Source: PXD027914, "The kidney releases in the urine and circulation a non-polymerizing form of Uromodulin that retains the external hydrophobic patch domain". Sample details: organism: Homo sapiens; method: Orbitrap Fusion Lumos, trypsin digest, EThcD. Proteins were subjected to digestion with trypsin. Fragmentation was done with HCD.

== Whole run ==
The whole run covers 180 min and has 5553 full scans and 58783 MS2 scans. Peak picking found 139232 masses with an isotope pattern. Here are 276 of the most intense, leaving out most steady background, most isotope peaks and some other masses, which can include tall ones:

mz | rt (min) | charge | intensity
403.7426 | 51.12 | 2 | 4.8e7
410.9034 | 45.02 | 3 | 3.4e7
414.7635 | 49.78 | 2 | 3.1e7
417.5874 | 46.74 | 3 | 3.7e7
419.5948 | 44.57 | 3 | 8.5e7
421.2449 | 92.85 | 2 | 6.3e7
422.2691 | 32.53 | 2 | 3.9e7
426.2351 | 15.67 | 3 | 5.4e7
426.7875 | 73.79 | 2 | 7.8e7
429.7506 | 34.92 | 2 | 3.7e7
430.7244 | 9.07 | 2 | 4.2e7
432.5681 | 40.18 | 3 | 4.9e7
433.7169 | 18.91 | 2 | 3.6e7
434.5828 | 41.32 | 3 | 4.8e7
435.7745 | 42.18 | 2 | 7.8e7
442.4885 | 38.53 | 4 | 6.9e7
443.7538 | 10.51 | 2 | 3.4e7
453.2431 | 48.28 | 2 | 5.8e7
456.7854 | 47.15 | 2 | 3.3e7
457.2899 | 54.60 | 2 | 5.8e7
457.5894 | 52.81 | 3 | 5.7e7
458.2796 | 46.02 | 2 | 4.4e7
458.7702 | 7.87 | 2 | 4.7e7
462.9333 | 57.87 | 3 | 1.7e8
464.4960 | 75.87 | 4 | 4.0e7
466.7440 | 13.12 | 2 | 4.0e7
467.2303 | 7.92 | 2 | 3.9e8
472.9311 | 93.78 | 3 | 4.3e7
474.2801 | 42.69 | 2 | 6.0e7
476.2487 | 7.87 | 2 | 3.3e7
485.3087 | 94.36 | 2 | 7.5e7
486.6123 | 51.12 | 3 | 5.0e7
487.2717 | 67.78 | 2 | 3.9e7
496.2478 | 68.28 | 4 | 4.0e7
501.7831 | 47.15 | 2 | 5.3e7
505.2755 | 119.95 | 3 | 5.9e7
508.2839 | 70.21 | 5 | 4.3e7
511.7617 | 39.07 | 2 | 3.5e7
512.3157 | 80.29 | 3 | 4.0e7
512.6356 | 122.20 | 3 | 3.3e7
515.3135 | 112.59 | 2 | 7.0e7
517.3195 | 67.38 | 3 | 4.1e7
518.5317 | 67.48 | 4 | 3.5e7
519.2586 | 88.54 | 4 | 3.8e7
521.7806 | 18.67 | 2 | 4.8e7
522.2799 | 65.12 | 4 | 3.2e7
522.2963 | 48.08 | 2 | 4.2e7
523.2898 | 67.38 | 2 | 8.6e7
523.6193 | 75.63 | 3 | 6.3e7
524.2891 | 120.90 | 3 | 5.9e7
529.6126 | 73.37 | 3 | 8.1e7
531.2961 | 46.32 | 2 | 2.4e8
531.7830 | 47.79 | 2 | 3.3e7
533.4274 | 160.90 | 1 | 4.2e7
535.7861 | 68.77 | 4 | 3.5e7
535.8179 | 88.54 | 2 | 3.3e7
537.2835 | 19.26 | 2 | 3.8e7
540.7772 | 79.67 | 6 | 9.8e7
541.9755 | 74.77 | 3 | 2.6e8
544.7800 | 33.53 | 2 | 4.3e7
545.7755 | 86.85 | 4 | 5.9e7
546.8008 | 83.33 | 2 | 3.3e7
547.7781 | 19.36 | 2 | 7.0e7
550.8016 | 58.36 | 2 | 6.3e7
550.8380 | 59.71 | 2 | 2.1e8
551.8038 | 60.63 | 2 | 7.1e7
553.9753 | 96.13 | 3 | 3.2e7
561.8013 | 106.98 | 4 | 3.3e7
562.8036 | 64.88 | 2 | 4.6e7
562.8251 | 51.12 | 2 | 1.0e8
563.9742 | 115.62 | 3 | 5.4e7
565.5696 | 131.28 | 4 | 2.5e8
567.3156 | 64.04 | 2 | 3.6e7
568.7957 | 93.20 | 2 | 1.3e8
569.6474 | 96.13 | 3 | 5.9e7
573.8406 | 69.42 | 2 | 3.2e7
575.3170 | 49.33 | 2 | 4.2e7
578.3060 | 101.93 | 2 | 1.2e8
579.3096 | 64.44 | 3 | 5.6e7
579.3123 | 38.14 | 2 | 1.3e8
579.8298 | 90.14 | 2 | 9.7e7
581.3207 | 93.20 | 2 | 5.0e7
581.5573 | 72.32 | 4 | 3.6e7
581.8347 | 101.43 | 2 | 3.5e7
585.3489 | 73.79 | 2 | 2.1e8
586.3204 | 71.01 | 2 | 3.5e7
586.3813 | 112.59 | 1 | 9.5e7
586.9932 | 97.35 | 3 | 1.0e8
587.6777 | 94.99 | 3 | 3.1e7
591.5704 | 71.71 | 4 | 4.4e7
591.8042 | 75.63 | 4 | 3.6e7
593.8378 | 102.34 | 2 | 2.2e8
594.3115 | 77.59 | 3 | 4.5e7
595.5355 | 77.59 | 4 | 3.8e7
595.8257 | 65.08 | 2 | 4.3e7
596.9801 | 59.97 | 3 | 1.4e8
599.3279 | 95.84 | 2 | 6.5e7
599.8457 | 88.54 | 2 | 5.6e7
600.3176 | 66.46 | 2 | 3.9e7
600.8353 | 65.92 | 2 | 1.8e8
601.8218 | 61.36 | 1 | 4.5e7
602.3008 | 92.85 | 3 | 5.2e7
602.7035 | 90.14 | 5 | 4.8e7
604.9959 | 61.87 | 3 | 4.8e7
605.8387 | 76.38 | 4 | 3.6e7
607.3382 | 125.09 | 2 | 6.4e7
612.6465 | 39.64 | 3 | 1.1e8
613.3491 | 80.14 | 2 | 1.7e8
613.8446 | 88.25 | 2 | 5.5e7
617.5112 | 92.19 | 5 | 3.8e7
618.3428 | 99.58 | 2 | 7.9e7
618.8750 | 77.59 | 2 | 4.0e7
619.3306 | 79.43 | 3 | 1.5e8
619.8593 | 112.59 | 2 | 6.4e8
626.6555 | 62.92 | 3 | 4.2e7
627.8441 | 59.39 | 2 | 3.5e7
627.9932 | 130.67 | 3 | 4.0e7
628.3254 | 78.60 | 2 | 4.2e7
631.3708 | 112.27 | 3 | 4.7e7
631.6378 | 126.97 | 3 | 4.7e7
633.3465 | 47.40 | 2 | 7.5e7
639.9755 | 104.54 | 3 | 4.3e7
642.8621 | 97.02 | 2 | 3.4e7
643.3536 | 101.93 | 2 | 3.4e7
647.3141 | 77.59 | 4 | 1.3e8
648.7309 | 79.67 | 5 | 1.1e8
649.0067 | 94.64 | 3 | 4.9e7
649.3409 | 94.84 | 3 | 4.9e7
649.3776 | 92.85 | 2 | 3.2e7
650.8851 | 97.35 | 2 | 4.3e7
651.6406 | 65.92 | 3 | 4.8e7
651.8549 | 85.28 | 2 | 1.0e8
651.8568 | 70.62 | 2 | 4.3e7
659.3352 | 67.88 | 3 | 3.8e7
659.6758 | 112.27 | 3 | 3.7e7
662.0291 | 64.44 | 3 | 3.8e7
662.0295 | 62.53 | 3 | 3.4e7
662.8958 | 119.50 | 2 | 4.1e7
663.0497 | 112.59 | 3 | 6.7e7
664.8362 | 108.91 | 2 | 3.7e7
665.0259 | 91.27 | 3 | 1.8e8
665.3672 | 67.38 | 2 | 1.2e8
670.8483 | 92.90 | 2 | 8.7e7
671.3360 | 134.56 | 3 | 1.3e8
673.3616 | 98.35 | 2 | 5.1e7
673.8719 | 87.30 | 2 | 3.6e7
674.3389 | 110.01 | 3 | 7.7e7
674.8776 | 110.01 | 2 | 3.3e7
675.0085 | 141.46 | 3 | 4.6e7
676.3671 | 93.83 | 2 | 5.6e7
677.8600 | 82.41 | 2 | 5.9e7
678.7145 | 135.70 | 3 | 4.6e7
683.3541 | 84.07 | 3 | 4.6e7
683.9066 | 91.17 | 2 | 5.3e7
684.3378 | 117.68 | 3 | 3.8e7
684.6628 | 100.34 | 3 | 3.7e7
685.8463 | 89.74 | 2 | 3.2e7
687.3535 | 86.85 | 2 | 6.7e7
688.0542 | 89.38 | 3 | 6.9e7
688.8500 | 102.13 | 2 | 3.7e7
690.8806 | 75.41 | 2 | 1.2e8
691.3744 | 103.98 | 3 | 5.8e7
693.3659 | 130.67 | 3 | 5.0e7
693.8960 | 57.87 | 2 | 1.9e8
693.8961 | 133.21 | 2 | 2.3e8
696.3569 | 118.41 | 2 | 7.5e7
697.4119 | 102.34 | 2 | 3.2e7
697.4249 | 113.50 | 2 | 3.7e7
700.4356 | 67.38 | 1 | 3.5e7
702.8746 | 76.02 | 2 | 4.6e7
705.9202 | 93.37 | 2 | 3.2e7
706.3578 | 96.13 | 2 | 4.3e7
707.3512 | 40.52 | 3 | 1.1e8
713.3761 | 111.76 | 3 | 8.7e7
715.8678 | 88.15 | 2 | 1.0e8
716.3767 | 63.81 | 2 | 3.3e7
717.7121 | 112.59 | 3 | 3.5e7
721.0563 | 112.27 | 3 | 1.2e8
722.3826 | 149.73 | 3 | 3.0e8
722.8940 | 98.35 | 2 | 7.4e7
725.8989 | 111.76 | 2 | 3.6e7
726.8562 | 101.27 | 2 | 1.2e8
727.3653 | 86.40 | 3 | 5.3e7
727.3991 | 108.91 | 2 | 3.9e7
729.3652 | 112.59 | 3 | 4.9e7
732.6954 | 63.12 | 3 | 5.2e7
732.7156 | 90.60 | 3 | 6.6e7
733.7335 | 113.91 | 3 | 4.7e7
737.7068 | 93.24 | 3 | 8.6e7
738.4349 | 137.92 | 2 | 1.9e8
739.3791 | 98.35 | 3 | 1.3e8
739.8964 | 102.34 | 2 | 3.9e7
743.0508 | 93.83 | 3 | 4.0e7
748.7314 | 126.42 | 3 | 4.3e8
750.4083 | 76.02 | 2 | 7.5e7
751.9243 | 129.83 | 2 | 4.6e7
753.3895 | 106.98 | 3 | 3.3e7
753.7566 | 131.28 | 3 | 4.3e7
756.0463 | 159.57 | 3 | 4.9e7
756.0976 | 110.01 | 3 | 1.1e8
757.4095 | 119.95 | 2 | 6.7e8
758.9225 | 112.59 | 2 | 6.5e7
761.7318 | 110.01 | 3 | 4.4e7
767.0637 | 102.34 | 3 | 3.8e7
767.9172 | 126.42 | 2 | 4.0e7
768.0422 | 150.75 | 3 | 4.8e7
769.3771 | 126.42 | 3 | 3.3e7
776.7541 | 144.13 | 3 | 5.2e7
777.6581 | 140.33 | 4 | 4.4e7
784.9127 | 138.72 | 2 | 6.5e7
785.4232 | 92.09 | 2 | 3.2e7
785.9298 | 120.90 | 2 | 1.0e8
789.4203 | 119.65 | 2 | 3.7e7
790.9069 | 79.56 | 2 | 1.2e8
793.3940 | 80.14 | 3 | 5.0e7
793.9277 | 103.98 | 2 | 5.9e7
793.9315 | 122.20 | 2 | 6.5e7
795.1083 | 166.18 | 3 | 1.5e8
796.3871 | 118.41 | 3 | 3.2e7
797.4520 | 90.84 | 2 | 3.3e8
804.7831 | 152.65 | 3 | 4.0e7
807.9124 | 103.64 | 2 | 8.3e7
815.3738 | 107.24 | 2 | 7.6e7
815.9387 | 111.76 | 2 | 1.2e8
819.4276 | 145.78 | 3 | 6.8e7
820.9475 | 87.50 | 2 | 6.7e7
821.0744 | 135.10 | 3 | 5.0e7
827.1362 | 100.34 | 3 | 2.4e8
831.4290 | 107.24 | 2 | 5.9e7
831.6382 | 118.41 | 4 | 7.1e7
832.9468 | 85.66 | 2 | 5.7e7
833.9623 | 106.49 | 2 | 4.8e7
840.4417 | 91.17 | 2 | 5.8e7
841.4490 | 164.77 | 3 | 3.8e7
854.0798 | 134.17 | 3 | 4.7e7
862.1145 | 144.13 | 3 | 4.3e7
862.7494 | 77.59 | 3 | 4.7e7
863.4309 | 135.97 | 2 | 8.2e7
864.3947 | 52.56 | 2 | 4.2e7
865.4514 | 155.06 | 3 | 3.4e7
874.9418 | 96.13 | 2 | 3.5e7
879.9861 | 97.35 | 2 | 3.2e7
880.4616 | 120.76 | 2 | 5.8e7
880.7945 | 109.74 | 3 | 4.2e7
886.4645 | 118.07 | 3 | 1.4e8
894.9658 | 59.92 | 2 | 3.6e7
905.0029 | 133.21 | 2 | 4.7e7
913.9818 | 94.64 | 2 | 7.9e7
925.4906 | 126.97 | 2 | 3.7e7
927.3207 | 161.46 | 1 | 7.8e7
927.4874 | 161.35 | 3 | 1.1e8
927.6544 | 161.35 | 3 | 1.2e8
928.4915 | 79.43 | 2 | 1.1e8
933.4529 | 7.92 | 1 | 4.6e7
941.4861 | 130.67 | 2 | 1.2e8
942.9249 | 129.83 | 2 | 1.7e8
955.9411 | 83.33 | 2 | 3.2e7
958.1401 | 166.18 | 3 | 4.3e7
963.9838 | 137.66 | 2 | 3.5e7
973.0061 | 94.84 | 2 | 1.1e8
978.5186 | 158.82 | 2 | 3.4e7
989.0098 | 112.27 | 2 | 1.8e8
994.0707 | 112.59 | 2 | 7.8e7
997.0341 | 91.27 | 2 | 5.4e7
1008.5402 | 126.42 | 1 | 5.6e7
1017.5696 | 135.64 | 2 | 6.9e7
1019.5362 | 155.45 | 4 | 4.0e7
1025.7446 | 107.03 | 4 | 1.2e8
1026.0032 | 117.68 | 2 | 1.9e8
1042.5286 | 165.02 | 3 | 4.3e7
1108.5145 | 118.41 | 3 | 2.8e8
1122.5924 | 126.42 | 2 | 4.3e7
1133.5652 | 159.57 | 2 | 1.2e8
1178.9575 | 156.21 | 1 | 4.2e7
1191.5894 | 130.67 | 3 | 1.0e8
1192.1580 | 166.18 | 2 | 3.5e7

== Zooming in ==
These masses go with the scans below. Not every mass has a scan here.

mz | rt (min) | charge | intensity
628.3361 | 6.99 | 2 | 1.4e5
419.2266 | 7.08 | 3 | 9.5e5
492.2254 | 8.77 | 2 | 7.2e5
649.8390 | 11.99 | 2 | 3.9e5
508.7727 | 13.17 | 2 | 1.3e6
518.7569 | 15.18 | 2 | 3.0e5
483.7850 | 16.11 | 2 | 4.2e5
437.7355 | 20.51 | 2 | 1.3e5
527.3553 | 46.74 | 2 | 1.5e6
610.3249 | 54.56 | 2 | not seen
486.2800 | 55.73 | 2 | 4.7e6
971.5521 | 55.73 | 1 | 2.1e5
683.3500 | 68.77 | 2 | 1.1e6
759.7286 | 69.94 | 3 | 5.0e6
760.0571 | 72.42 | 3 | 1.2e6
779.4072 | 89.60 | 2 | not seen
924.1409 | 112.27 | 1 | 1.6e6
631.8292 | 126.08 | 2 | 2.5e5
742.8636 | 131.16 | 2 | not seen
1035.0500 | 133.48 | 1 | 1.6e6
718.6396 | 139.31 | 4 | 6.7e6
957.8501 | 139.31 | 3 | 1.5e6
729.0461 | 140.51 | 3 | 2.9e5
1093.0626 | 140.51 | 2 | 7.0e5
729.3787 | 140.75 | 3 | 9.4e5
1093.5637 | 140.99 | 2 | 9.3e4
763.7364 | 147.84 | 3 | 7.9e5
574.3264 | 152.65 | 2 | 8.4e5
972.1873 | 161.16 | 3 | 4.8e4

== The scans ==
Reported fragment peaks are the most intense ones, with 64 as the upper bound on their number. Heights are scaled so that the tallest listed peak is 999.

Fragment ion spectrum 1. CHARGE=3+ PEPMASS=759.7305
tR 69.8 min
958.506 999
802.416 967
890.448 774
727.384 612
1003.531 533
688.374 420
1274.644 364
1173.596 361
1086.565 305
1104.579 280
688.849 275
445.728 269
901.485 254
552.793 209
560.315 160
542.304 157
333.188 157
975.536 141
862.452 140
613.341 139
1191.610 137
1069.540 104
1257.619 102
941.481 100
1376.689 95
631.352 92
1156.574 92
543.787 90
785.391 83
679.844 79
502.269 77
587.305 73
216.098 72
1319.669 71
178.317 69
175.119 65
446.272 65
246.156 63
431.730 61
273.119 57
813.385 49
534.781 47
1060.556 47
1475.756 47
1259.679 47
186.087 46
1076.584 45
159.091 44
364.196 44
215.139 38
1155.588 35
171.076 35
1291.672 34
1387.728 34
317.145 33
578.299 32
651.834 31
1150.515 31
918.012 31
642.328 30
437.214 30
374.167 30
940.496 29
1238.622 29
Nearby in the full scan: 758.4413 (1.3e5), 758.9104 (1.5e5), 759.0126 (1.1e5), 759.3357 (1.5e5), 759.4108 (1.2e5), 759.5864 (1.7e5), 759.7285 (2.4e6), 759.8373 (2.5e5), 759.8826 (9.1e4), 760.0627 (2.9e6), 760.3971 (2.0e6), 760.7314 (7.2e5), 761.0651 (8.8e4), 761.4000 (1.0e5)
Proposed sequence: RAQSVANYLTSQGVNGANLSAR [secure]
Peak identities: 175.12: y1 | 246.16: y2 | 333.19: y3 | 446.27: y4 | 560.32: y5 | 631.35: y6 | 688.37: y7 | 802.42: y8 | 901.49: y9 | 958.51: y10 | 1086.57: y11 | 543.79: y11++ | 1173.60: y12 | 587.31: y12++ | 1274.64: y13 | 1387.73: y14 | 542.30: b5 | 613.34: b6 | 727.38: b7 | 364.20: b7++ | 890.45: b8 | 445.73: b8++ | 1003.53: b9 | 502.27: b9++ | 1104.58: b10 | 552.79: b10++ | 1191.61: b11 | 1319.67: b12 | 1376.69: b13 | 688.85: b13++ | 1475.76: b14 | 785.39: y8-NH3 | 940.50: y10-H2O | 941.48: y10-NH3 | 1069.54: y11-NH3 | 534.78: y11-H2O++ | 1155.59: y12-H2O | 1156.57: y12-NH3 | 578.30: y12-H2O++ | 1257.62: y13-NH3 | 437.21: b8-NH3++ | 679.84: b13-H2O++ | 862.45: a8 | 975.54: a9 | 1076.58: a10 | 1291.67: a12 | 186.09: internal AN | 215.14: internal LT | 216.10: internal QS | 273.12: internal SQG | 317.15: internal TSQ | 374.17: internal TSQG

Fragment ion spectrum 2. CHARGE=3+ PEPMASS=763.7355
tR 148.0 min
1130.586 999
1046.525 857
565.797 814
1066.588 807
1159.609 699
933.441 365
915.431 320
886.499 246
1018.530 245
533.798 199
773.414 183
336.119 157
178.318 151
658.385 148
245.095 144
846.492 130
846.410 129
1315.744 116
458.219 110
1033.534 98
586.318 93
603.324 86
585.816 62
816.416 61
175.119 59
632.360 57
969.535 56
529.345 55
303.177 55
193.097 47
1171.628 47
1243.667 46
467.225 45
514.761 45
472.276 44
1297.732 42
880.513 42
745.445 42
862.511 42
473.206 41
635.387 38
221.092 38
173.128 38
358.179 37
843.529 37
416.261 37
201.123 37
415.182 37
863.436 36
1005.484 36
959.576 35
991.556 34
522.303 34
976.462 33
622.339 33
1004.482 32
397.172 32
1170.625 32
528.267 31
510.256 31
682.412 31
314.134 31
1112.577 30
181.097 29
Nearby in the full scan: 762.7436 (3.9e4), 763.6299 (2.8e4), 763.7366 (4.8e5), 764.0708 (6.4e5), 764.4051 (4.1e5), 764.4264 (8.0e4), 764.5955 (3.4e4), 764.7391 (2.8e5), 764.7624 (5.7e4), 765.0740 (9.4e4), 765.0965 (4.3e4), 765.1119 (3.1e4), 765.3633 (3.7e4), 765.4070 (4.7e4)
Proposed sequence: RFGLEGGESLIPM(ox)LDELIQR [secure]
Peak identities: 175.12: y1 | 303.18: y2 | 416.26: y3 | 529.35: y4 | 658.39: y5 | 773.41: y6 | 886.50: y7 | 1033.53: y8 | 1130.59: y9 | 565.80: y9++ | 1243.67: y10 | 622.34: y10++ | 603.32: b5 | 846.41: b8 | 933.44: b9 | 467.23: b9++ | 1046.53: b10 | 1159.61: b11 | 969.54: y8-CH4SO | 1066.59: y9-CH4SO | 1112.58: y9-H2O | 533.80: y9-CH4SO++ | 915.43: b9-H2O | 458.22: b9-H2O++ | 514.76: b10-H2O++ | 1018.53: a10 | 173.13: internal SL-CO | 201.12: internal SL | 245.10: internal PM(ox) | 358.18: internal IPM(ox) | 473.21: internal PM(ox)LD
Likely co-fragmented peptide: GYDLPTDTLPGTTITLETALAK/3 at m/z 764.41, with 221.09: b2 | 336.12: b3 | 632.36: y6 | 745.45: y7 | 846.49: y8 | 959.58: y9 | 976.46: b9 | 1315.74: y13

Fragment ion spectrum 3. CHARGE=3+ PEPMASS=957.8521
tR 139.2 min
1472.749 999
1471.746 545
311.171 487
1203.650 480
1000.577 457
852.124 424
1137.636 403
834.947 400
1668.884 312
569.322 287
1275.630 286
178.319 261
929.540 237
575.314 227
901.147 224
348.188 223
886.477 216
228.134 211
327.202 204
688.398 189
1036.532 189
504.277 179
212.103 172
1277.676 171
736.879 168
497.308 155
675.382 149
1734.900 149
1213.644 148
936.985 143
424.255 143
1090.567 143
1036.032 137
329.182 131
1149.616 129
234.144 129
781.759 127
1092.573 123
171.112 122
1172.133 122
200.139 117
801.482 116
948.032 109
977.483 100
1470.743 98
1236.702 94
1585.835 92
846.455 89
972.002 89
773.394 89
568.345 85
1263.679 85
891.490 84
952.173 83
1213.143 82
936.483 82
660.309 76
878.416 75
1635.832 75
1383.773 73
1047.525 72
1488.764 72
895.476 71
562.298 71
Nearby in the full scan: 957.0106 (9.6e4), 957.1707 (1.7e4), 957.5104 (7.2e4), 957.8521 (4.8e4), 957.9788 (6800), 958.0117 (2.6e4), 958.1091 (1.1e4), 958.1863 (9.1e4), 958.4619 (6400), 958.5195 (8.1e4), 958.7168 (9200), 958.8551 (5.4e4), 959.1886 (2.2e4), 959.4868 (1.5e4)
Proposed sequence: AVFPNPDHVLLPGMFVHAQLLAGVNSK [secure]
Peak identities: 234.14: y2 | 348.19: y3 | 504.28: y5 | 575.31: y6 | 688.40: y7 | 801.48: y8 | 929.54: y9 | 1000.58: y10 | 1137.64: y11 | 569.32: y11++ | 1236.70: y12 | 1383.77: y13 | 1668.88: y16 | 834.95: y16++ | 891.49: y17++ | 948.03: y18++ | 1172.13: y22++ | 1277.68: y24++ | 852.12: y24+++ | 901.15: y25+++ | 171.11: b2 | 878.42: b8 | 977.48: b9 | 1090.57: b10 | 1203.65: b11 | 1488.76: b14 | 1635.83: b15 | 1734.90: b16 | 936.48: b17++ | 972.00: b18++ | 1036.03: b19++ | 1092.57: b20++ | 1213.14: b23++ | 1470.74: b14-H2O | 1471.75: b14-NH3 | 952.17: precursor-NH3+++ | 212.10: internal PN | 228.13: internal AGV | 562.30: internal PDHVL | 660.31: internal PNPDHV | 675.38: internal PDHVLL | 936.99: b17++ isotope | 1036.53: b19++ isotope | 1213.64: b23++ isotope

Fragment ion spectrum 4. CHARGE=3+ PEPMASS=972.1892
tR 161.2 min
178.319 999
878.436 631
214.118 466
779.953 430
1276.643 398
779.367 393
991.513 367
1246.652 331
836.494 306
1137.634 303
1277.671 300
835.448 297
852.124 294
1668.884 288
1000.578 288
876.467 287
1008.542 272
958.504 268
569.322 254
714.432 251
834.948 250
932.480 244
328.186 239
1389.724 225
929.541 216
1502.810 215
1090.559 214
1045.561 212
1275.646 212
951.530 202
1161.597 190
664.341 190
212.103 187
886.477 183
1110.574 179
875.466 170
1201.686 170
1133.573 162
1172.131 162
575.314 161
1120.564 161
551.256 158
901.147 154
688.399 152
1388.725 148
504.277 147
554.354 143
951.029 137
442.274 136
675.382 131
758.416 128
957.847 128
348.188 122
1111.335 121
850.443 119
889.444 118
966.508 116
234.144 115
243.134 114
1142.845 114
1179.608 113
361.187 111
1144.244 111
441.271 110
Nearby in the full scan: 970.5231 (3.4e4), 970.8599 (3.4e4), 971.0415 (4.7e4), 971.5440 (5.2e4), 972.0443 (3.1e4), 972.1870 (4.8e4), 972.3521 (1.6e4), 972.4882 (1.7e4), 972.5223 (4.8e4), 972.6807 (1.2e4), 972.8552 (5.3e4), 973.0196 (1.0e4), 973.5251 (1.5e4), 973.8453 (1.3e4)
Against scan 3, this peptide measures about 43.01 Da heavier. The peaks in common include that scan's y11, y11++, y16, y16++, y22++, y24++, y24+++ and y25+++. Shifted by that mass: scan 3's b2 to 214.12, b10 to 1133.57, b11 to 1246.65.
Proposed sequence: (carb)-AVFPNPDHVLLPGMFVHAQLLAGVNSK [favoured]
Peak identities: 234.14: y2 | 348.19: y3 | 504.28: y5 | 575.31: y6 | 688.40: y7 | 929.54: y9 | 1000.58: y10 | 1137.63: y11 | 569.32: y11++ | 1668.88: y16 | 834.95: y16++ | 1172.13: y22++ | 1277.67: y24++ | 852.12: y24+++ | 901.15: y25+++ | 214.12: b2 | 361.19: b3 | 1133.57: b10 | 1246.65: b11 | 966.51: precursor-NH3+++ | 675.38: internal PDHVLL | 835.45: y16++ isotope

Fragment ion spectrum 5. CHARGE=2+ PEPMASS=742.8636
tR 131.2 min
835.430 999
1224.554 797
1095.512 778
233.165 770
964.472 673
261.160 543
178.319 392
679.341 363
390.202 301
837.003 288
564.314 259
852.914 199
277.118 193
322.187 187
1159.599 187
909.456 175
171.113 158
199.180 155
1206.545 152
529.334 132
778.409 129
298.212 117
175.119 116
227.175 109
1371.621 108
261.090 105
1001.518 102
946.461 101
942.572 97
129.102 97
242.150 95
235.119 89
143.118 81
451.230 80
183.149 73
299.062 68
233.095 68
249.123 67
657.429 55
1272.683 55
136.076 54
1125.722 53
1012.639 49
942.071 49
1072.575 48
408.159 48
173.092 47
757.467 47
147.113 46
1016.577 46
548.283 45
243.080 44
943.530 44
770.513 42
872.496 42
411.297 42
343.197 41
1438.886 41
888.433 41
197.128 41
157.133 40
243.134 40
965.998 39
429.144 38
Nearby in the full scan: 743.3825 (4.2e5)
Proposed sequence: LFEMEGVDLEFR [probable]
Peak identities: 175.12: y1 | 322.19: y2 | 451.23: y3 | 564.31: y4 | 679.34: y5 | 778.41: y6 | 835.43: y7 | 964.47: y8 | 1095.51: y9 | 1224.55: y10 | 1371.62: y11 | 261.16: b2 | 390.20: b3 | 946.46: y8-H2O | 1206.55: y10-H2O | 233.17: a2 | 233.10: internal EM-CO | 243.08: internal EM-H2O | 243.13: internal LE | 249.12: internal FE-CO | 261.09: internal EM | 277.12: internal FE | 408.16: internal FEM

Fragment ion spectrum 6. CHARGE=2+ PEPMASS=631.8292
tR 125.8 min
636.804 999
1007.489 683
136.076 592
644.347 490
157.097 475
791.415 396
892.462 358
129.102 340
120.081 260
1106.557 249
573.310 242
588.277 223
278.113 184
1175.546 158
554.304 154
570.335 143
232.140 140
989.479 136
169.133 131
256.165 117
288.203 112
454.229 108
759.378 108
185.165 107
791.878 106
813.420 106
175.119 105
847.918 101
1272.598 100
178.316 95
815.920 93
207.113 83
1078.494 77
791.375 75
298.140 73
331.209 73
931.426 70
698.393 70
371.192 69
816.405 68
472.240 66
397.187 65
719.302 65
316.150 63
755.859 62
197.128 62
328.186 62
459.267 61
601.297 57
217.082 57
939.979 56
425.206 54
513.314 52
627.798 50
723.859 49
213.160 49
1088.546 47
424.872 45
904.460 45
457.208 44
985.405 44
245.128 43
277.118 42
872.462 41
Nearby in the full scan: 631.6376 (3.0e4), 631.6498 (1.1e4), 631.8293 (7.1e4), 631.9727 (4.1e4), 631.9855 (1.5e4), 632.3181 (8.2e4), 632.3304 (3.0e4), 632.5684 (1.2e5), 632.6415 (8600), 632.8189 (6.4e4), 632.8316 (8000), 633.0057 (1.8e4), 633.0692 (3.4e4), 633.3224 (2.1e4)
Proposed sequence: (carb)-LVDTFANQVGR [probable]
Peak identities: 175.12: y1 | 232.14: y2 | 331.21: y3 | 459.27: y4 | 573.31: y5 | 644.35: y6 | 791.42: y7 | 892.46: y8 | 1007.49: y9 | 1106.56: y10 | 157.10: b1 | 256.17: b2 | 371.19: b3 | 472.24: b4 | 1088.55: b10 | 989.48: y9-H2O | 454.23: b4-H2O | 601.30: b5-H2O | 129.10: a1 | 217.08: internal DT | 298.14: internal VDT-H2O | 316.15: internal VDT | 120.08: imm(F)

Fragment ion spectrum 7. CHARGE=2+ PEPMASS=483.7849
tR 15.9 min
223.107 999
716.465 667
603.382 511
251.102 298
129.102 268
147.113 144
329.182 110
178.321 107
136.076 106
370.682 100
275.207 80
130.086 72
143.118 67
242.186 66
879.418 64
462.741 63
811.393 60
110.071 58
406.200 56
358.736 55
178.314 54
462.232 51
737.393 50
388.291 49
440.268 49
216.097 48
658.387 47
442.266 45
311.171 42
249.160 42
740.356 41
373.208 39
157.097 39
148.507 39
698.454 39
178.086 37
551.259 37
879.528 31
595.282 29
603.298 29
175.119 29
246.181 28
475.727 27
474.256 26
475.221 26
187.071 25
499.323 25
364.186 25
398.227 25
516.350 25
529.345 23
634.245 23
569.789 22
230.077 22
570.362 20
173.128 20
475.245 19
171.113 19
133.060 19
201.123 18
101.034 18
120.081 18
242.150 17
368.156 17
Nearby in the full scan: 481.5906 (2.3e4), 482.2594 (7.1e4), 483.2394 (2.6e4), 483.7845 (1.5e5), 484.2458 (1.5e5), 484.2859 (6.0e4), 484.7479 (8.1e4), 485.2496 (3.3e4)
Proposed sequence: SYISQLKK [secure]
Peak identities: 147.11: y1 | 275.21: y2 | 388.29: y3 | 516.35: y4 | 603.38: y5 | 716.47: y6 | 358.74: y6++ | 879.53: y7 | 440.27: y7++ | 251.10: b2 | 364.19: b3 | 129.10: y1-H2O | 130.09: y1-NH3 | 499.32: y4-NH3 | 698.45: y6-H2O | 223.11: a2 | 173.13: internal IS-CO | 201.12: internal IS | 216.10: internal SQ | 242.15: internal QL | 242.19: internal LK | 311.17: internal ISQ-H2O | 329.18: internal ISQ | 442.27: internal ISQL | 136.08: imm(Y)

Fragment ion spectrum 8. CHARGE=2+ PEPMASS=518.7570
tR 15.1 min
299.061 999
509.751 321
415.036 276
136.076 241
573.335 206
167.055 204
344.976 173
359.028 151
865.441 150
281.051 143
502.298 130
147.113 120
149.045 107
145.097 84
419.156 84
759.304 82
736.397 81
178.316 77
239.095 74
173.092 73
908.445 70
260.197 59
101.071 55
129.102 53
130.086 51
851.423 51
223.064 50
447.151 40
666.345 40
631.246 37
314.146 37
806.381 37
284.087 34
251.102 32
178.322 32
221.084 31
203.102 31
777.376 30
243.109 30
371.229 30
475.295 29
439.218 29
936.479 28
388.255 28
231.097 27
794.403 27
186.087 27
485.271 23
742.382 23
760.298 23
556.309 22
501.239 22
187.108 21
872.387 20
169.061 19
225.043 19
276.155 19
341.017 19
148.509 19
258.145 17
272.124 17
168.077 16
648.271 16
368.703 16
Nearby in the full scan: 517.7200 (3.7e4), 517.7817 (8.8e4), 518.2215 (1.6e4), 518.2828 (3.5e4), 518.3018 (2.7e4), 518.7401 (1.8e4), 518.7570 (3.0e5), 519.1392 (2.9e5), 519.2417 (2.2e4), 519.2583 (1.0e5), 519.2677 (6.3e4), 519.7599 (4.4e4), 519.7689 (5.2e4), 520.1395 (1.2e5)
Proposed sequence: QGDYANQIK [secure]
Peak identities: 147.11: y1 | 260.20: y2 | 388.26: y3 | 502.30: y4 | 573.34: y5 | 736.40: y6 | 368.70: y6++ | 851.42: y7 | 908.45: y8 | 186.09: b2 | 129.10: y1-H2O | 130.09: y1-NH3 | 371.23: y3-NH3 | 485.27: y4-NH3 | 556.31: y5-NH3 | 168.08: b2-H2O | 169.06: b2-NH3 | 284.09: b3-NH3 | 447.15: b4-NH3 | 631.25: b6-H2O | 759.30: b7-H2O | 872.39: b8-H2O | 101.07: a1 | 509.75: precursor-H2O++ | 314.15: internal ANQ | 136.08: imm(Y)

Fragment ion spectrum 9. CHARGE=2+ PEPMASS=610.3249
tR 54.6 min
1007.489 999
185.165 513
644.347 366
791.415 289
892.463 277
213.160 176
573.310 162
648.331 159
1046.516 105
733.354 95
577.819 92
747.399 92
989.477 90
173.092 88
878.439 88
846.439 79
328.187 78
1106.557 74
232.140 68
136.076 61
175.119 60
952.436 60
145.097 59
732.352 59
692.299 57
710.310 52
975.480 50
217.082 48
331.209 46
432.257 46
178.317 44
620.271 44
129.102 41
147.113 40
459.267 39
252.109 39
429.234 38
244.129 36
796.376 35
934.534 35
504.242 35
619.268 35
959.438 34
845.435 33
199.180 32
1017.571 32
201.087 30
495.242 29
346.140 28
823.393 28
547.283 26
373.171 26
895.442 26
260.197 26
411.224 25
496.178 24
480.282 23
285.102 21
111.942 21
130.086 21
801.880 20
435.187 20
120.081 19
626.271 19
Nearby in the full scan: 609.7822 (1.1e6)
Against scan 6, this peptide measures about 43.01 Da lighter. Recurring here: scan 6's y3, y4, y5, y6, y7, y8, y9 and y10. Shifted by that mass: scan 6's b2 to 213.16, b3 to 328.19, b4 to 429.23.
Proposed sequence: LVDTFANQVGR [secure]
Peak identities: 175.12: y1 | 232.14: y2 | 331.21: y3 | 459.27: y4 | 573.31: y5 | 644.35: y6 | 791.42: y7 | 892.46: y8 | 1007.49: y9 | 1106.56: y10 | 213.16: b2 | 328.19: b3 | 429.23: b4 | 989.48: y9-H2O | 495.24: y9-H2O++ | 411.22: b4-H2O | 185.17: a2 | 217.08: internal DT | 435.19: internal DTFA | 120.08: imm(F)
Likely co-fragmented peptide: TAAEILDEAER/2 at m/z 609.30, with 173.09: b2 | 244.13: b3 | 373.17: b4 | 504.24: y4 | 619.27: y5 | 732.35: y6 | 845.44: y7

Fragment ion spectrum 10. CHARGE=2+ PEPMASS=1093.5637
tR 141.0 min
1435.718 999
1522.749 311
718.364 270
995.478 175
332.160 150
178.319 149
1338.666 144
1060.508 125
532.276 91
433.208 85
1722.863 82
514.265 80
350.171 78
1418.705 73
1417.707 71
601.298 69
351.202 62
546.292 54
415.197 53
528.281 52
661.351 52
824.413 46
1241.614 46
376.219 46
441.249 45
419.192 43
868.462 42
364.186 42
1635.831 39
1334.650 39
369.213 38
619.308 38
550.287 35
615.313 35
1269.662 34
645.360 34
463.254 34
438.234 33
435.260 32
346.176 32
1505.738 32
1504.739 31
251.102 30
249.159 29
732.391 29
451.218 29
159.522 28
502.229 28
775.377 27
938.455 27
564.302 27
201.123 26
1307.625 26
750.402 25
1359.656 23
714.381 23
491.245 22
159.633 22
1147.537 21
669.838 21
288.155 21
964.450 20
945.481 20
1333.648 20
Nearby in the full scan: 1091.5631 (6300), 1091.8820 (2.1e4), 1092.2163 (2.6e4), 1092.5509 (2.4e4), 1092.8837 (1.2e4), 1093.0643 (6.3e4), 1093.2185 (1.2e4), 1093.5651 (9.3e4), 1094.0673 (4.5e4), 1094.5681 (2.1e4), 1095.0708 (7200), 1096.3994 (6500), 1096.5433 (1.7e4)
Proposed sequence: VSYISLSPPFVGNYGLDGTAK picked at isotope +1 [secure]
Peak identities: 376.22: y4 | 491.25: y5 | 661.35: y7 | 824.41: y8 | 938.46: y9 | 995.48: y10 | 1241.61: y12 | 1338.67: y13 | 669.84: y13++ | 1435.72: y14 | 718.36: y14++ | 1522.75: y15 | 1635.83: y16 | 1722.86: y17 | 350.17: b3 | 463.25: b4 | 550.29: b5 | 750.40: b7 | 201.12: y2-NH3 | 1417.71: y14-H2O | 1418.71: y14-NH3 | 1504.74: y15-H2O | 332.16: b3-H2O | 532.28: b5-H2O | 645.36: b6-H2O | 732.39: b7-H2O | 435.26: a4 | 251.10: internal SY | 288.16: internal SLS | 346.18: internal SYI-H2O | 364.19: internal SYI | 441.25: internal PPFV | 451.22: internal SYIS | 1505.74: y15-H2O isotope

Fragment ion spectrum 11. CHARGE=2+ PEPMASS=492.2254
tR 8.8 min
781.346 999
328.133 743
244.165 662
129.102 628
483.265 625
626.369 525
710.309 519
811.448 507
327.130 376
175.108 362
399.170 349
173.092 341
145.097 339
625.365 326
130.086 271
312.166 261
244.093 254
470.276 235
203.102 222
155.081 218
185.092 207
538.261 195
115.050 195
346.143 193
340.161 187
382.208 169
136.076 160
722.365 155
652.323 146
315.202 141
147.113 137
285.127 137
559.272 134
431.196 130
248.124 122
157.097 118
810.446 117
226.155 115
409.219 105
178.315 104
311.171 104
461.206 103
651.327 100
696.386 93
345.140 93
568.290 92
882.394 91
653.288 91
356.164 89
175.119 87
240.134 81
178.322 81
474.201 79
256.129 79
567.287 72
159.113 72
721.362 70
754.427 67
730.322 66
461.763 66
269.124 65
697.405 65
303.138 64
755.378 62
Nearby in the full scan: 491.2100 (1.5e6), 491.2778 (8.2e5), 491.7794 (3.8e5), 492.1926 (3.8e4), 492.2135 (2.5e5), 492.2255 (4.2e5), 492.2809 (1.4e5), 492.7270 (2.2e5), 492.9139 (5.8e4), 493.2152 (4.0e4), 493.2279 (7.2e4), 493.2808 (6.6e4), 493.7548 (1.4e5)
Proposed sequence: TTAGDEYAR [secure]
Peak identities: 175.12: y1 | 409.22: y3 | 538.26: y4 | 653.29: y5 | 710.31: y6 | 781.35: y7 | 882.39: y8 | 203.10: b2 | 185.09: b2-H2O | 256.13: b3-H2O | 175.11: a2 | 244.09: internal AGD | 345.14: internal TAGD | 136.08: imm(Y)

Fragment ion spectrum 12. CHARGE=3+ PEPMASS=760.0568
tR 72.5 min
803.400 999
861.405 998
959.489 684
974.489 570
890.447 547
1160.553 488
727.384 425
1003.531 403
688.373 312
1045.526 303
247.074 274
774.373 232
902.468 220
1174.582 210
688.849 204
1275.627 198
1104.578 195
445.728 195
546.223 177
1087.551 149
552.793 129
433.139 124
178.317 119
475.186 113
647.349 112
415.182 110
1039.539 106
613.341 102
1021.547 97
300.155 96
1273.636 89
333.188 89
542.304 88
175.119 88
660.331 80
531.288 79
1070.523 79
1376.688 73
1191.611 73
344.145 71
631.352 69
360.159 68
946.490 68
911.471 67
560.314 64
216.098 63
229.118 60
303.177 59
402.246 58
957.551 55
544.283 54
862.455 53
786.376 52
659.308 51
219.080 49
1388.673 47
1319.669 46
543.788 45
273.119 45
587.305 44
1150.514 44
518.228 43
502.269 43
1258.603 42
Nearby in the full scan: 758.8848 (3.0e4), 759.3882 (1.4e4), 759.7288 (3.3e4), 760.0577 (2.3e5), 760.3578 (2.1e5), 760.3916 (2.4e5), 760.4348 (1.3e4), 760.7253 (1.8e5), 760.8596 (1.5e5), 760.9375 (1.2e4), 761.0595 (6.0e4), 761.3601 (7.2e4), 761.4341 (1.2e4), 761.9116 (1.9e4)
Compared with scan 1, this peptide measures about 0.98 Da heavier. The peaks in common include that scan's b12, b13, b13++, y1, y3, y5, y6 and y7. Shifted by that mass, divided by the ion's charge: scan 1's y8 to 803.40, y9 to 902.47, y10 to 959.49, y11 to 1087.55, y11++ to 544.28.
Proposed sequence: RAQSVANYLTSQGVN(deam)GANLSAR [secure]
Peak identities: 175.12: y1 | 333.19: y3 | 560.31: y5 | 631.35: y6 | 688.37: y7 | 803.40: y8 | 902.47: y9 | 959.49: y10 | 1087.55: y11 | 544.28: y11++ | 1174.58: y12 | 1275.63: y13 | 542.30: b5 | 613.34: b6 | 727.38: b7 | 890.45: b8 | 445.73: b8++ | 1003.53: b9 | 502.27: b9++ | 1104.58: b10 | 552.79: b10++ | 1191.61: b11 | 1319.67: b12 | 1376.69: b13 | 688.85: b13++ | 786.38: y8-NH3 | 1070.52: y11-NH3 | 1258.60: y13-NH3 | 543.79: b10-H2O++ | 587.31: b11-H2O++ | 862.46: a8 | 216.10: internal QS | 273.12: internal SQG

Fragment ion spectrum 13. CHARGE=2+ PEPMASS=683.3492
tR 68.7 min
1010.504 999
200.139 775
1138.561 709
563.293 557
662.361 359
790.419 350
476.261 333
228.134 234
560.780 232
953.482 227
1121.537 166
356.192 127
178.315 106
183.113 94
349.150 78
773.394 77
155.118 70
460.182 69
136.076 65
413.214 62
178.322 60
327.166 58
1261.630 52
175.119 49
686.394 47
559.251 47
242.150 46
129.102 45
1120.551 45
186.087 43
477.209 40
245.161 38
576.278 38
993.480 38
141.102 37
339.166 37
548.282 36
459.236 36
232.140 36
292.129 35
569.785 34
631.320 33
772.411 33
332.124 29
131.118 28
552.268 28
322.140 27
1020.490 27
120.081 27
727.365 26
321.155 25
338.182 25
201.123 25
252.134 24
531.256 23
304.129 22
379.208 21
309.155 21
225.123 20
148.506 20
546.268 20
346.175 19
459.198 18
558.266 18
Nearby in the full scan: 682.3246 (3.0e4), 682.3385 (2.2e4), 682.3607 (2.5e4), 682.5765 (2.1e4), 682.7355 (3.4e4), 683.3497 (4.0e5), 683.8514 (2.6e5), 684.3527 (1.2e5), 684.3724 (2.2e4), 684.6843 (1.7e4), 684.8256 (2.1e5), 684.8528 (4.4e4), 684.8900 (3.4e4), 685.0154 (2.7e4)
Proposed sequence: NIQGYQVSPFGR [secure]
Peak identities: 175.12: y1 | 232.14: y2 | 379.21: y3 | 476.26: y4 | 563.29: y5 | 662.36: y6 | 790.42: y7 | 953.48: y8 | 1010.50: y9 | 1138.56: y10 | 569.79: y10++ | 228.13: b2 | 356.19: b3 | 413.21: b4 | 576.28: b5 | 459.24: y4-NH3 | 546.27: y5-NH3 | 772.41: y7-H2O | 773.39: y7-NH3 | 993.48: y9-NH3 | 1120.55: y10-H2O | 1121.54: y10-NH3 | 560.78: y10-H2O++ | 338.18: b3-H2O | 339.17: b3-NH3 | 558.27: b5-H2O | 559.25: b5-NH3 | 200.14: a2 | 548.28: a5 | 186.09: internal QG | 242.15: internal IQ | 292.13: internal YQ | 349.15: internal QGY | 477.21: internal QGYQ | 120.08: imm(F) | 136.08: imm(Y)

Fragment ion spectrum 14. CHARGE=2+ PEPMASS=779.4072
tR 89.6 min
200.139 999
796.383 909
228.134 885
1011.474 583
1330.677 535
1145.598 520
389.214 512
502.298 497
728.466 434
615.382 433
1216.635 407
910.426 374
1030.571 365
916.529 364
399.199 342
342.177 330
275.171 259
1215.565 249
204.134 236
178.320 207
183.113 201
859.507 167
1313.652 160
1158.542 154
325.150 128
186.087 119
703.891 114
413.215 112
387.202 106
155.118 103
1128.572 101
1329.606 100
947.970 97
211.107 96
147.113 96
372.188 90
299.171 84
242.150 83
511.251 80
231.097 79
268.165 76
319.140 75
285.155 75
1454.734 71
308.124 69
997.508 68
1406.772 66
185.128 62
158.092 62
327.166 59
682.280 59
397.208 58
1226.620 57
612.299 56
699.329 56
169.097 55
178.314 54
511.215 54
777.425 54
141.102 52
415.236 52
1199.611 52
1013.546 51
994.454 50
Proposed sequence: NLNADNGMLLLNAGK [secure]
Peak identities: 147.11: y1 | 204.13: y2 | 275.17: y3 | 389.21: y4 | 502.30: y5 | 615.38: y6 | 728.47: y7 | 859.51: y8 | 916.53: y9 | 1030.57: y10 | 1145.60: y11 | 1216.64: y12 | 1330.68: y13 | 228.13: b2 | 342.18: b3 | 413.22: b4 | 372.19: y4-NH3 | 1013.55: y10-NH3 | 1128.57: y11-NH3 | 1199.61: y12-NH3 | 1313.65: y13-NH3 | 211.11: b2-NH3 | 325.15: b3-NH3 | 511.22: b5-NH3 | 682.28: b7-NH3 | 200.14: a2 | 158.09: internal NA-CO | 186.09: internal NA | 299.17: internal LNA | 415.24: internal GMLL

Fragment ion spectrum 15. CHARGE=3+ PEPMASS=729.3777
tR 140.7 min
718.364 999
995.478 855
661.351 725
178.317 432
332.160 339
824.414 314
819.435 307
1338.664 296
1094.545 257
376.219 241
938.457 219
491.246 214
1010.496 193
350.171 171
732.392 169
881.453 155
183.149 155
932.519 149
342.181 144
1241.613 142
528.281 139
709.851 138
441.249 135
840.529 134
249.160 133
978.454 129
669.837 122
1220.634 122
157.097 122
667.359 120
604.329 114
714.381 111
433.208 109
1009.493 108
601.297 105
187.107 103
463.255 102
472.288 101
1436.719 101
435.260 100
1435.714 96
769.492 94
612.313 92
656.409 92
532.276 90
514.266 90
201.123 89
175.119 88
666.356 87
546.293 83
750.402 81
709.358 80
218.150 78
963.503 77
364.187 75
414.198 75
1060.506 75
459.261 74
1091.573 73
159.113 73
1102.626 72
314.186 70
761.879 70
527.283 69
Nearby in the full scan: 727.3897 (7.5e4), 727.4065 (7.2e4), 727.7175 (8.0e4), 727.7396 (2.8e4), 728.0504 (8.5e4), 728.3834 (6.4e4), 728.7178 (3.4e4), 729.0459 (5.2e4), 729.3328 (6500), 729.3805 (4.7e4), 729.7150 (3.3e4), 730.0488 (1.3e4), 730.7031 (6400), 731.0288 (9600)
Proposed sequence: VSYISLSPPFVGNYGLDGTAK picked at isotope +1 [secure]
Peak identities: 218.15: y2 | 376.22: y4 | 491.25: y5 | 604.33: y6 | 661.35: y7 | 824.41: y8 | 938.46: y9 | 995.48: y10 | 1094.55: y11 | 1241.61: y12 | 1338.66: y13 | 669.84: y13++ | 1435.71: y14 | 718.36: y14++ | 761.88: y15++ | 187.11: b2 | 350.17: b3 | 463.26: b4 | 750.40: b7 | 1091.57: b10 | 201.12: y2-NH3 | 978.45: y10-NH3 | 709.36: y14-H2O++ | 709.85: y14-NH3++ | 332.16: b3-H2O | 532.28: b5-H2O | 732.39: b7-H2O | 159.11: a2 | 435.26: a4 | 157.10: internal VG | 342.18: internal PPF | 364.19: internal SYI | 441.25: internal PPFV | 612.31: internal PPFVGN | 1436.72: y14 isotope

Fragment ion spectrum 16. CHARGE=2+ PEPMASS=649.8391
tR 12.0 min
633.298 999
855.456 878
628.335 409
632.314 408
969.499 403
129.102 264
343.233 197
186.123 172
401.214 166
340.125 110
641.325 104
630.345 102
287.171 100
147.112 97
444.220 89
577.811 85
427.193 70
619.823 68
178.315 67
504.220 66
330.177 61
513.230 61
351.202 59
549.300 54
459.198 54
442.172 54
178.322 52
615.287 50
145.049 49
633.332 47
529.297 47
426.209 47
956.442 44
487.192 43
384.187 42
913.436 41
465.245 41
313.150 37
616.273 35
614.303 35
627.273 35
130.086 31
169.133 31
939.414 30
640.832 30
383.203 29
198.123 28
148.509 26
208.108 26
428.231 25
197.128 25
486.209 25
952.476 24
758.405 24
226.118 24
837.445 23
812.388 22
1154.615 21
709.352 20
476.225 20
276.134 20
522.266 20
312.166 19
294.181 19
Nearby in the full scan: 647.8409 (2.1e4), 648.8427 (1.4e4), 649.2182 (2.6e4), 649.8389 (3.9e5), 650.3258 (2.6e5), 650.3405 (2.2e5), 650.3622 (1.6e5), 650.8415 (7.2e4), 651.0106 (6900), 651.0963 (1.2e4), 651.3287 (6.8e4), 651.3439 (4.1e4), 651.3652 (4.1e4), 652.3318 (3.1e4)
Proposed sequence: (carb)-TGKNPQTGEPVK [probable]
Peak identities: 147.11: y1 | 343.23: y3 | 529.30: y5 | 630.35: y6 | 758.41: y7 | 855.46: y8 | 428.23: y8++ | 969.50: y9 | 549.30: y10++ | 1154.62: y11 | 577.81: y11++ | 330.18: b3 | 444.22: b4 | 956.44: b9 | 129.10: y1-H2O | 130.09: y1-NH3 | 837.45: y8-H2O | 952.48: y9-NH3 | 312.17: b3-H2O | 313.15: b3-NH3 | 426.21: b4-H2O | 427.19: b4-NH3 | 939.41: b9-NH3 | 640.83: precursor-H2O++ | 641.33: precursor-NH3++ | 384.19: internal PQTG | 513.23: internal PQTGE

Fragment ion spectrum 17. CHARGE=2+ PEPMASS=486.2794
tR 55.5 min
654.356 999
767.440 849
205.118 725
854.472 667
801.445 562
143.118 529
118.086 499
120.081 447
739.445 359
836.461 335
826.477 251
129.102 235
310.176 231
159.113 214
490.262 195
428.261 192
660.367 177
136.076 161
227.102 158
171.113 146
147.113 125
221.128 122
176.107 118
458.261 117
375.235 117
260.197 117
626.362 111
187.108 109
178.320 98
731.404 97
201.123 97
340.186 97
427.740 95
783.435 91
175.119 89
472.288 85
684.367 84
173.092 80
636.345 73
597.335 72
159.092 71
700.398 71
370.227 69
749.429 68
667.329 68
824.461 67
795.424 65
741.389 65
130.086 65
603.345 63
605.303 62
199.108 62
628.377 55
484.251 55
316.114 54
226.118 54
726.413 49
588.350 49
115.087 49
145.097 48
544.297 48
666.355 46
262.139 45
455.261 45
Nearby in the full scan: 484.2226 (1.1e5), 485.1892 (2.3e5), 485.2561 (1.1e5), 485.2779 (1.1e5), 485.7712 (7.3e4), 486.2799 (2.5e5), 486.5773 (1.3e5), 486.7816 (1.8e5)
Proposed sequence: GLTRPELSV [secure]
Peak identities: 118.09: y1 | 205.12: y2 | 544.30: y5 | 700.40: y6 | 801.45: y7 | 171.11: b2 | 428.26: b4 | 654.36: b6 | 767.44: b7 | 854.47: b8 | 427.74: b8++ | 187.11: y2-H2O | 783.44: y7-H2O | 636.35: b6-H2O | 749.43: b7-H2O | 836.46: b8-H2O | 143.12: a2 | 626.36: a6 | 739.45: a7 | 826.48: a8 | 199.11: internal PE-CO | 201.12: internal LS | 227.10: internal PE | 340.19: internal PEL | 484.25: internal TRPE

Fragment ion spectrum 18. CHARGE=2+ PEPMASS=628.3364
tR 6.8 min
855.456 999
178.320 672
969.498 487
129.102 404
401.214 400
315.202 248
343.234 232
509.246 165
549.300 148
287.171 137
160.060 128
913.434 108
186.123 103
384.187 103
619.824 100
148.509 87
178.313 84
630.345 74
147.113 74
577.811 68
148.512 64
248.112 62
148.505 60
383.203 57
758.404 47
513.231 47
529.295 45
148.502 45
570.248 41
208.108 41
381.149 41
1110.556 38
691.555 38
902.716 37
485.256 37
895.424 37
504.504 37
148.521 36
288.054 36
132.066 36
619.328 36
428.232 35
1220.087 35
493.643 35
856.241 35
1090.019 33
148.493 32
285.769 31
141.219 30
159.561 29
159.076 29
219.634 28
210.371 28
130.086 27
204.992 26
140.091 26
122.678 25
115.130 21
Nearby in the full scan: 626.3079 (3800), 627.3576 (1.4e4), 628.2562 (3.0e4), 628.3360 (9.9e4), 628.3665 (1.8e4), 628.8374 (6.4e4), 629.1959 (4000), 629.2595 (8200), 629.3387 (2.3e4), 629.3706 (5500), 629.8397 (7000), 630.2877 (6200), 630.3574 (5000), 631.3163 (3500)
Against scan 16, this peptide measures about 43.01 Da lighter. Shared peaks include that scan's y5, y6, y7, y8, y8++, y9, y10++ and y11++. Moved by the same mass: scan 16's b3 to 287.17, b4 to 401.21, b9 to 913.43.
Proposed sequence: TGKNPQTGEPVK [secure]
Peak identities: 147.11: y1 | 343.23: y3 | 529.30: y5 | 630.35: y6 | 758.40: y7 | 855.46: y8 | 428.23: y8++ | 969.50: y9 | 485.26: y9++ | 549.30: y10++ | 577.81: y11++ | 159.08: b2 | 287.17: b3 | 401.21: b4 | 913.43: b9 | 129.10: y1-H2O | 130.09: y1-NH3 | 383.20: b4-H2O | 384.19: b4-NH3 | 895.42: b9-H2O | 619.33: precursor-H2O++ | 619.82: precursor-NH3++ | 186.12: internal GK | 513.23: internal PQTGE

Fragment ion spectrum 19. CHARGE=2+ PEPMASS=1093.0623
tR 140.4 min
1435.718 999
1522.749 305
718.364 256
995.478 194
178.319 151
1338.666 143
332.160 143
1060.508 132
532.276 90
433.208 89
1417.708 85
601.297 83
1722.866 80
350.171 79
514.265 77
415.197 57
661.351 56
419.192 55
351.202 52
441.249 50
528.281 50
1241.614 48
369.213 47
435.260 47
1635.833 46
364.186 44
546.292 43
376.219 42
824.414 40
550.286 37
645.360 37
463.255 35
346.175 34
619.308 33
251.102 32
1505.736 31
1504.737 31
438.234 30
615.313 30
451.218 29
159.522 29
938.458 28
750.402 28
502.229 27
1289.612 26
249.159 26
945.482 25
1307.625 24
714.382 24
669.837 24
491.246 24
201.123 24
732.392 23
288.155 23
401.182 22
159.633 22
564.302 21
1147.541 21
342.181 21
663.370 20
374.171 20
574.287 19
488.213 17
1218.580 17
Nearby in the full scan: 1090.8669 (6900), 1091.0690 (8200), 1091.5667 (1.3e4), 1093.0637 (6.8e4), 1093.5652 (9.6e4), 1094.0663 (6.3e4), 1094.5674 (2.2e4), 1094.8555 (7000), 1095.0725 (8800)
Proposed sequence: VSYISLSPPFVGNYGLDGTAK [secure]
Peak identities: 376.22: y4 | 491.25: y5 | 661.35: y7 | 824.41: y8 | 938.46: y9 | 995.48: y10 | 1241.61: y12 | 1338.67: y13 | 669.84: y13++ | 1435.72: y14 | 718.36: y14++ | 1522.75: y15 | 1635.83: y16 | 1722.87: y17 | 350.17: b3 | 463.26: b4 | 550.29: b5 | 663.37: b6 | 750.40: b7 | 201.12: y2-NH3 | 1417.71: y14-H2O | 1504.74: y15-H2O | 1505.74: y15-NH3 | 332.16: b3-H2O | 532.28: b5-H2O | 645.36: b6-H2O | 732.39: b7-H2O | 435.26: a4 | 251.10: internal SY | 288.16: internal SLS | 342.18: internal PPF | 346.18: internal SYI-H2O | 364.19: internal SYI | 441.25: internal PPFV | 451.22: internal SYIS

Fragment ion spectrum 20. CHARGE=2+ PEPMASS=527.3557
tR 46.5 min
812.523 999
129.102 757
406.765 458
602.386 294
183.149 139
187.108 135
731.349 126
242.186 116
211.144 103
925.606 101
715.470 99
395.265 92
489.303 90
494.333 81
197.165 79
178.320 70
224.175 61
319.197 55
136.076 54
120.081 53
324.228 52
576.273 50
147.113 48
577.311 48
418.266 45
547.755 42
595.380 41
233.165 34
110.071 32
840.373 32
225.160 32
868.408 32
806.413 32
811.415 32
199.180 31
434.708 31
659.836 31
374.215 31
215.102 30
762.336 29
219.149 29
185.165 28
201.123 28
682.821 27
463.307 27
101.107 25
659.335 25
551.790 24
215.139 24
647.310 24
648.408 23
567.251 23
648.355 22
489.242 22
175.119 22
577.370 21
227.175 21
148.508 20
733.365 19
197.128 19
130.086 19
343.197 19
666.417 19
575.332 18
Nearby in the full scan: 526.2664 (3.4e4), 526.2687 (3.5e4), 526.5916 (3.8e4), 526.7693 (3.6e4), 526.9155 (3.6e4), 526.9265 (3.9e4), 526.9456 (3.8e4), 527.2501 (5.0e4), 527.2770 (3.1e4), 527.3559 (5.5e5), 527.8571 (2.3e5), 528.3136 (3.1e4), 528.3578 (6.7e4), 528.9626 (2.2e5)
Proposed sequence: KLPIIAVTAK [secure]
Peak identities: 147.11: y1 | 319.20: y3 | 418.27: y4 | 489.30: y5 | 602.39: y6 | 715.47: y7 | 812.52: y8 | 406.77: y8++ | 925.61: y9 | 463.31: y9++ | 242.19: b2 | 129.10: y1-H2O | 130.09: y1-NH3 | 201.12: y2-NH3 | 224.18: b2-H2O | 225.16: b2-NH3 | 101.11: a1 | 183.15: internal LP-CO | 199.18: internal II-CO | 211.14: internal LP | 227.18: internal II | 324.23: internal LPI | 343.20: internal AVTA | 395.27: internal PIIA | 494.33: internal PIIAV | 595.38: internal PIIAVT

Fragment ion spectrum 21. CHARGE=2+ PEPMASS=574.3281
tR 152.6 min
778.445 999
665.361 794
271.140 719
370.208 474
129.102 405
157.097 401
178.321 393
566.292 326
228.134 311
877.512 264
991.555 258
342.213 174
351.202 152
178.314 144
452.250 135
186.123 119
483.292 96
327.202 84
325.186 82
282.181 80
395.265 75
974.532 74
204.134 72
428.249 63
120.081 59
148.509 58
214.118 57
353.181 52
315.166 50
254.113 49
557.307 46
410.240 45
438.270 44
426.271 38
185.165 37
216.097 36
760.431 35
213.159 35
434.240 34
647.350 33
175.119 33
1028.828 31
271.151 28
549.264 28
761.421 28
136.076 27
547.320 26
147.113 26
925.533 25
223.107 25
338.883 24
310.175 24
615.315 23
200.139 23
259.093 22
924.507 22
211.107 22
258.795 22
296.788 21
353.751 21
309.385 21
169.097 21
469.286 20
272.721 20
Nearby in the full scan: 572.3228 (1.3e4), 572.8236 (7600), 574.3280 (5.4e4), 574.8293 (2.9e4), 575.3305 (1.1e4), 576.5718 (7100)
Proposed sequence: (carb)-LNVLVNTFGK [probable]
Peak identities: 147.11: y1 | 204.13: y2 | 351.20: y3 | 452.25: y4 | 566.29: y5 | 665.36: y6 | 778.45: y7 | 877.51: y8 | 991.56: y9 | 157.10: b1 | 271.14: b2 | 370.21: b3 | 483.29: b4 | 186.12: y2-H2O | 434.24: y4-H2O | 549.26: y5-NH3 | 647.35: y6-H2O | 760.43: y7-H2O | 761.42: y7-NH3 | 974.53: y9-NH3 | 254.11: b2-NH3 | 353.18: b3-NH3 | 129.10: a1 | 342.21: a3 | 185.17: internal VL-CO | 213.16: internal VL | 214.12: internal NV | 216.10: internal NT | 315.17: internal VNT | 327.20: internal NVL | 426.27: internal NVLV | 428.25: internal LVNT | 120.08: imm(F)

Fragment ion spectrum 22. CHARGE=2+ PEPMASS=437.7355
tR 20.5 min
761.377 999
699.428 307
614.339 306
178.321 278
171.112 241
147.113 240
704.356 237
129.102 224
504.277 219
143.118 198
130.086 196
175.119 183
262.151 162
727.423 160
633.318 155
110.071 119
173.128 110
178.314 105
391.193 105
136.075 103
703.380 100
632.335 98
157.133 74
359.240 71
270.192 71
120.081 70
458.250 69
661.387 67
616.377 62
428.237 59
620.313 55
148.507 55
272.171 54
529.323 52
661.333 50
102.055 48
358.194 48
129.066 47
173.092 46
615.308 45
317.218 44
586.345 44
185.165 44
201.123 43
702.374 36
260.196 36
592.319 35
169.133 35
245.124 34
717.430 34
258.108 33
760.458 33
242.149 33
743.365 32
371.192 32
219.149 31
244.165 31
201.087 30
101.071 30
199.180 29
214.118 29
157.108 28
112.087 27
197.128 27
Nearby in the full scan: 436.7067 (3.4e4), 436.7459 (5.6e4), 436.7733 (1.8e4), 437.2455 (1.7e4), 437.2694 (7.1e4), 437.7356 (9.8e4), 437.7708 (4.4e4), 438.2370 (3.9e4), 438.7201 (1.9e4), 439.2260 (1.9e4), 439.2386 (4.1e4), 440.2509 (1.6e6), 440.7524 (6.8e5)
Proposed sequence: IGAELESR [secure]
Peak identities: 175.12: y1 | 262.15: y2 | 391.19: y3 | 504.28: y4 | 633.32: y5 | 704.36: y6 | 761.38: y7 | 171.11: b2 | 242.15: b3 | 371.19: b4 | 157.11: y1-H2O | 245.12: y2-NH3 | 615.31: y5-H2O | 743.37: y7-H2O | 143.12: a2 | 258.11: internal GAE | 102.06: imm(E) | 112.09: imm(R-NH3)

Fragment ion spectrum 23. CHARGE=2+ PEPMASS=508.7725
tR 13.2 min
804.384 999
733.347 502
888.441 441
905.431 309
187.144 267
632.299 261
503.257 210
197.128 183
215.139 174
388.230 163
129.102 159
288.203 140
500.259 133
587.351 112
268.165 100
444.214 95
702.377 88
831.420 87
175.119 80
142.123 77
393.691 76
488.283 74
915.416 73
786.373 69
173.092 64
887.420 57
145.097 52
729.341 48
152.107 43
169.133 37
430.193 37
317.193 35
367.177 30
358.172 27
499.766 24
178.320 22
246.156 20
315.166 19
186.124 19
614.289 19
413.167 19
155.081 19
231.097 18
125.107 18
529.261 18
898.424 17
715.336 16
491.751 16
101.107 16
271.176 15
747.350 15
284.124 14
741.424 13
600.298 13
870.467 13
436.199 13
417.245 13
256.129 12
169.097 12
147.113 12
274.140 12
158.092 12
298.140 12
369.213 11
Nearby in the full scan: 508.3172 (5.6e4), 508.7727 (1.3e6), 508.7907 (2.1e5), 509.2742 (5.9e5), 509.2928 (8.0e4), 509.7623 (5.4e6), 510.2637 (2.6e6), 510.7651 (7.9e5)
Proposed sequence: KGEDVAELR [secure]
Peak identities: 175.12: y1 | 288.20: y2 | 417.25: y3 | 488.28: y4 | 587.35: y5 | 702.38: y6 | 831.42: y7 | 888.44: y8 | 186.12: b2 | 315.17: b3 | 430.19: b4 | 529.26: b5 | 600.30: b6 | 729.34: b7 | 158.09: y1-NH3 | 271.18: y2-NH3 | 169.10: b2-NH3 | 298.14: b3-NH3 | 413.17: b4-NH3 | 256.13: b5-H2O++ | 101.11: a1 | 499.77: precursor-H2O++ | 500.26: precursor-NH3++
Likely co-fragmented peptide: LTATEDAAAR/2 at m/z 509.76, with 215.14: b2 | 246.16: y2 | 317.19: y3 | 388.23: y4 | 503.26: y5 | 632.30: y6 | 733.35: y7 | 804.38: y8 | 905.43: y9

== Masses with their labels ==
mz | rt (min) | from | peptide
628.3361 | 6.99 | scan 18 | TGKNPQTGEPVK
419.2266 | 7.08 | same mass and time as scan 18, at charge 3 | TGKNPQTGEPVK
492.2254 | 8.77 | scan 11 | TTAGDEYAR
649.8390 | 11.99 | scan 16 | (carb)-TGKNPQTGEPVK
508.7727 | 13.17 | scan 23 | KGEDVAELR
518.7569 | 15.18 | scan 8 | QGDYANQIK
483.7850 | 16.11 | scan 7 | SYISQLKK
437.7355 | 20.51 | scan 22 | IGAELESR
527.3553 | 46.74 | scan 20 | KLPIIAVTAK
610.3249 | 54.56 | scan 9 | LVDTFANQVGR
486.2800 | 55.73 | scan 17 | GLTRPELSV
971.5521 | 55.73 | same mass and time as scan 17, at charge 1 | GLTRPELSV
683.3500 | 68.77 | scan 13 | NIQGYQVSPFGR
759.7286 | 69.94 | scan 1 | RAQSVANYLTSQGVNGANLSAR
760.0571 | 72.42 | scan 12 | RAQSVANYLTSQGVN(deam)GANLSAR
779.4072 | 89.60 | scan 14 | NLNADNGMLLLNAGK
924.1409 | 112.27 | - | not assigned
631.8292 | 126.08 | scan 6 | (carb)-LVDTFANQVGR
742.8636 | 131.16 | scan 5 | LFEMEGVDLEFR
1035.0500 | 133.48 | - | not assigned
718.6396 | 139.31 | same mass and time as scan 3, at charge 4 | AVFPNPDHVLLPGMFVHAQLLAGVNSK
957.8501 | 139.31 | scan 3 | AVFPNPDHVLLPGMFVHAQLLAGVNSK
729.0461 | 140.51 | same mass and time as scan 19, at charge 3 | VSYISLSPPFVGNYGLDGTAK
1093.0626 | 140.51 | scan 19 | VSYISLSPPFVGNYGLDGTAK
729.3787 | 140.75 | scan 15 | VSYISLSPPFVGNYGLDGTAK picked at isotope +1
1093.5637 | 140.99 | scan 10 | VSYISLSPPFVGNYGLDGTAK picked at isotope +1
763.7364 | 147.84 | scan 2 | RFGLEGGESLIPM(ox)LDELIQR
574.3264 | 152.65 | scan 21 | (carb)-LNVLVNTFGK
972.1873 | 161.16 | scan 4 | (carb)-AVFPNPDHVLLPGMFVHAQLLAGVNSK (uncertain)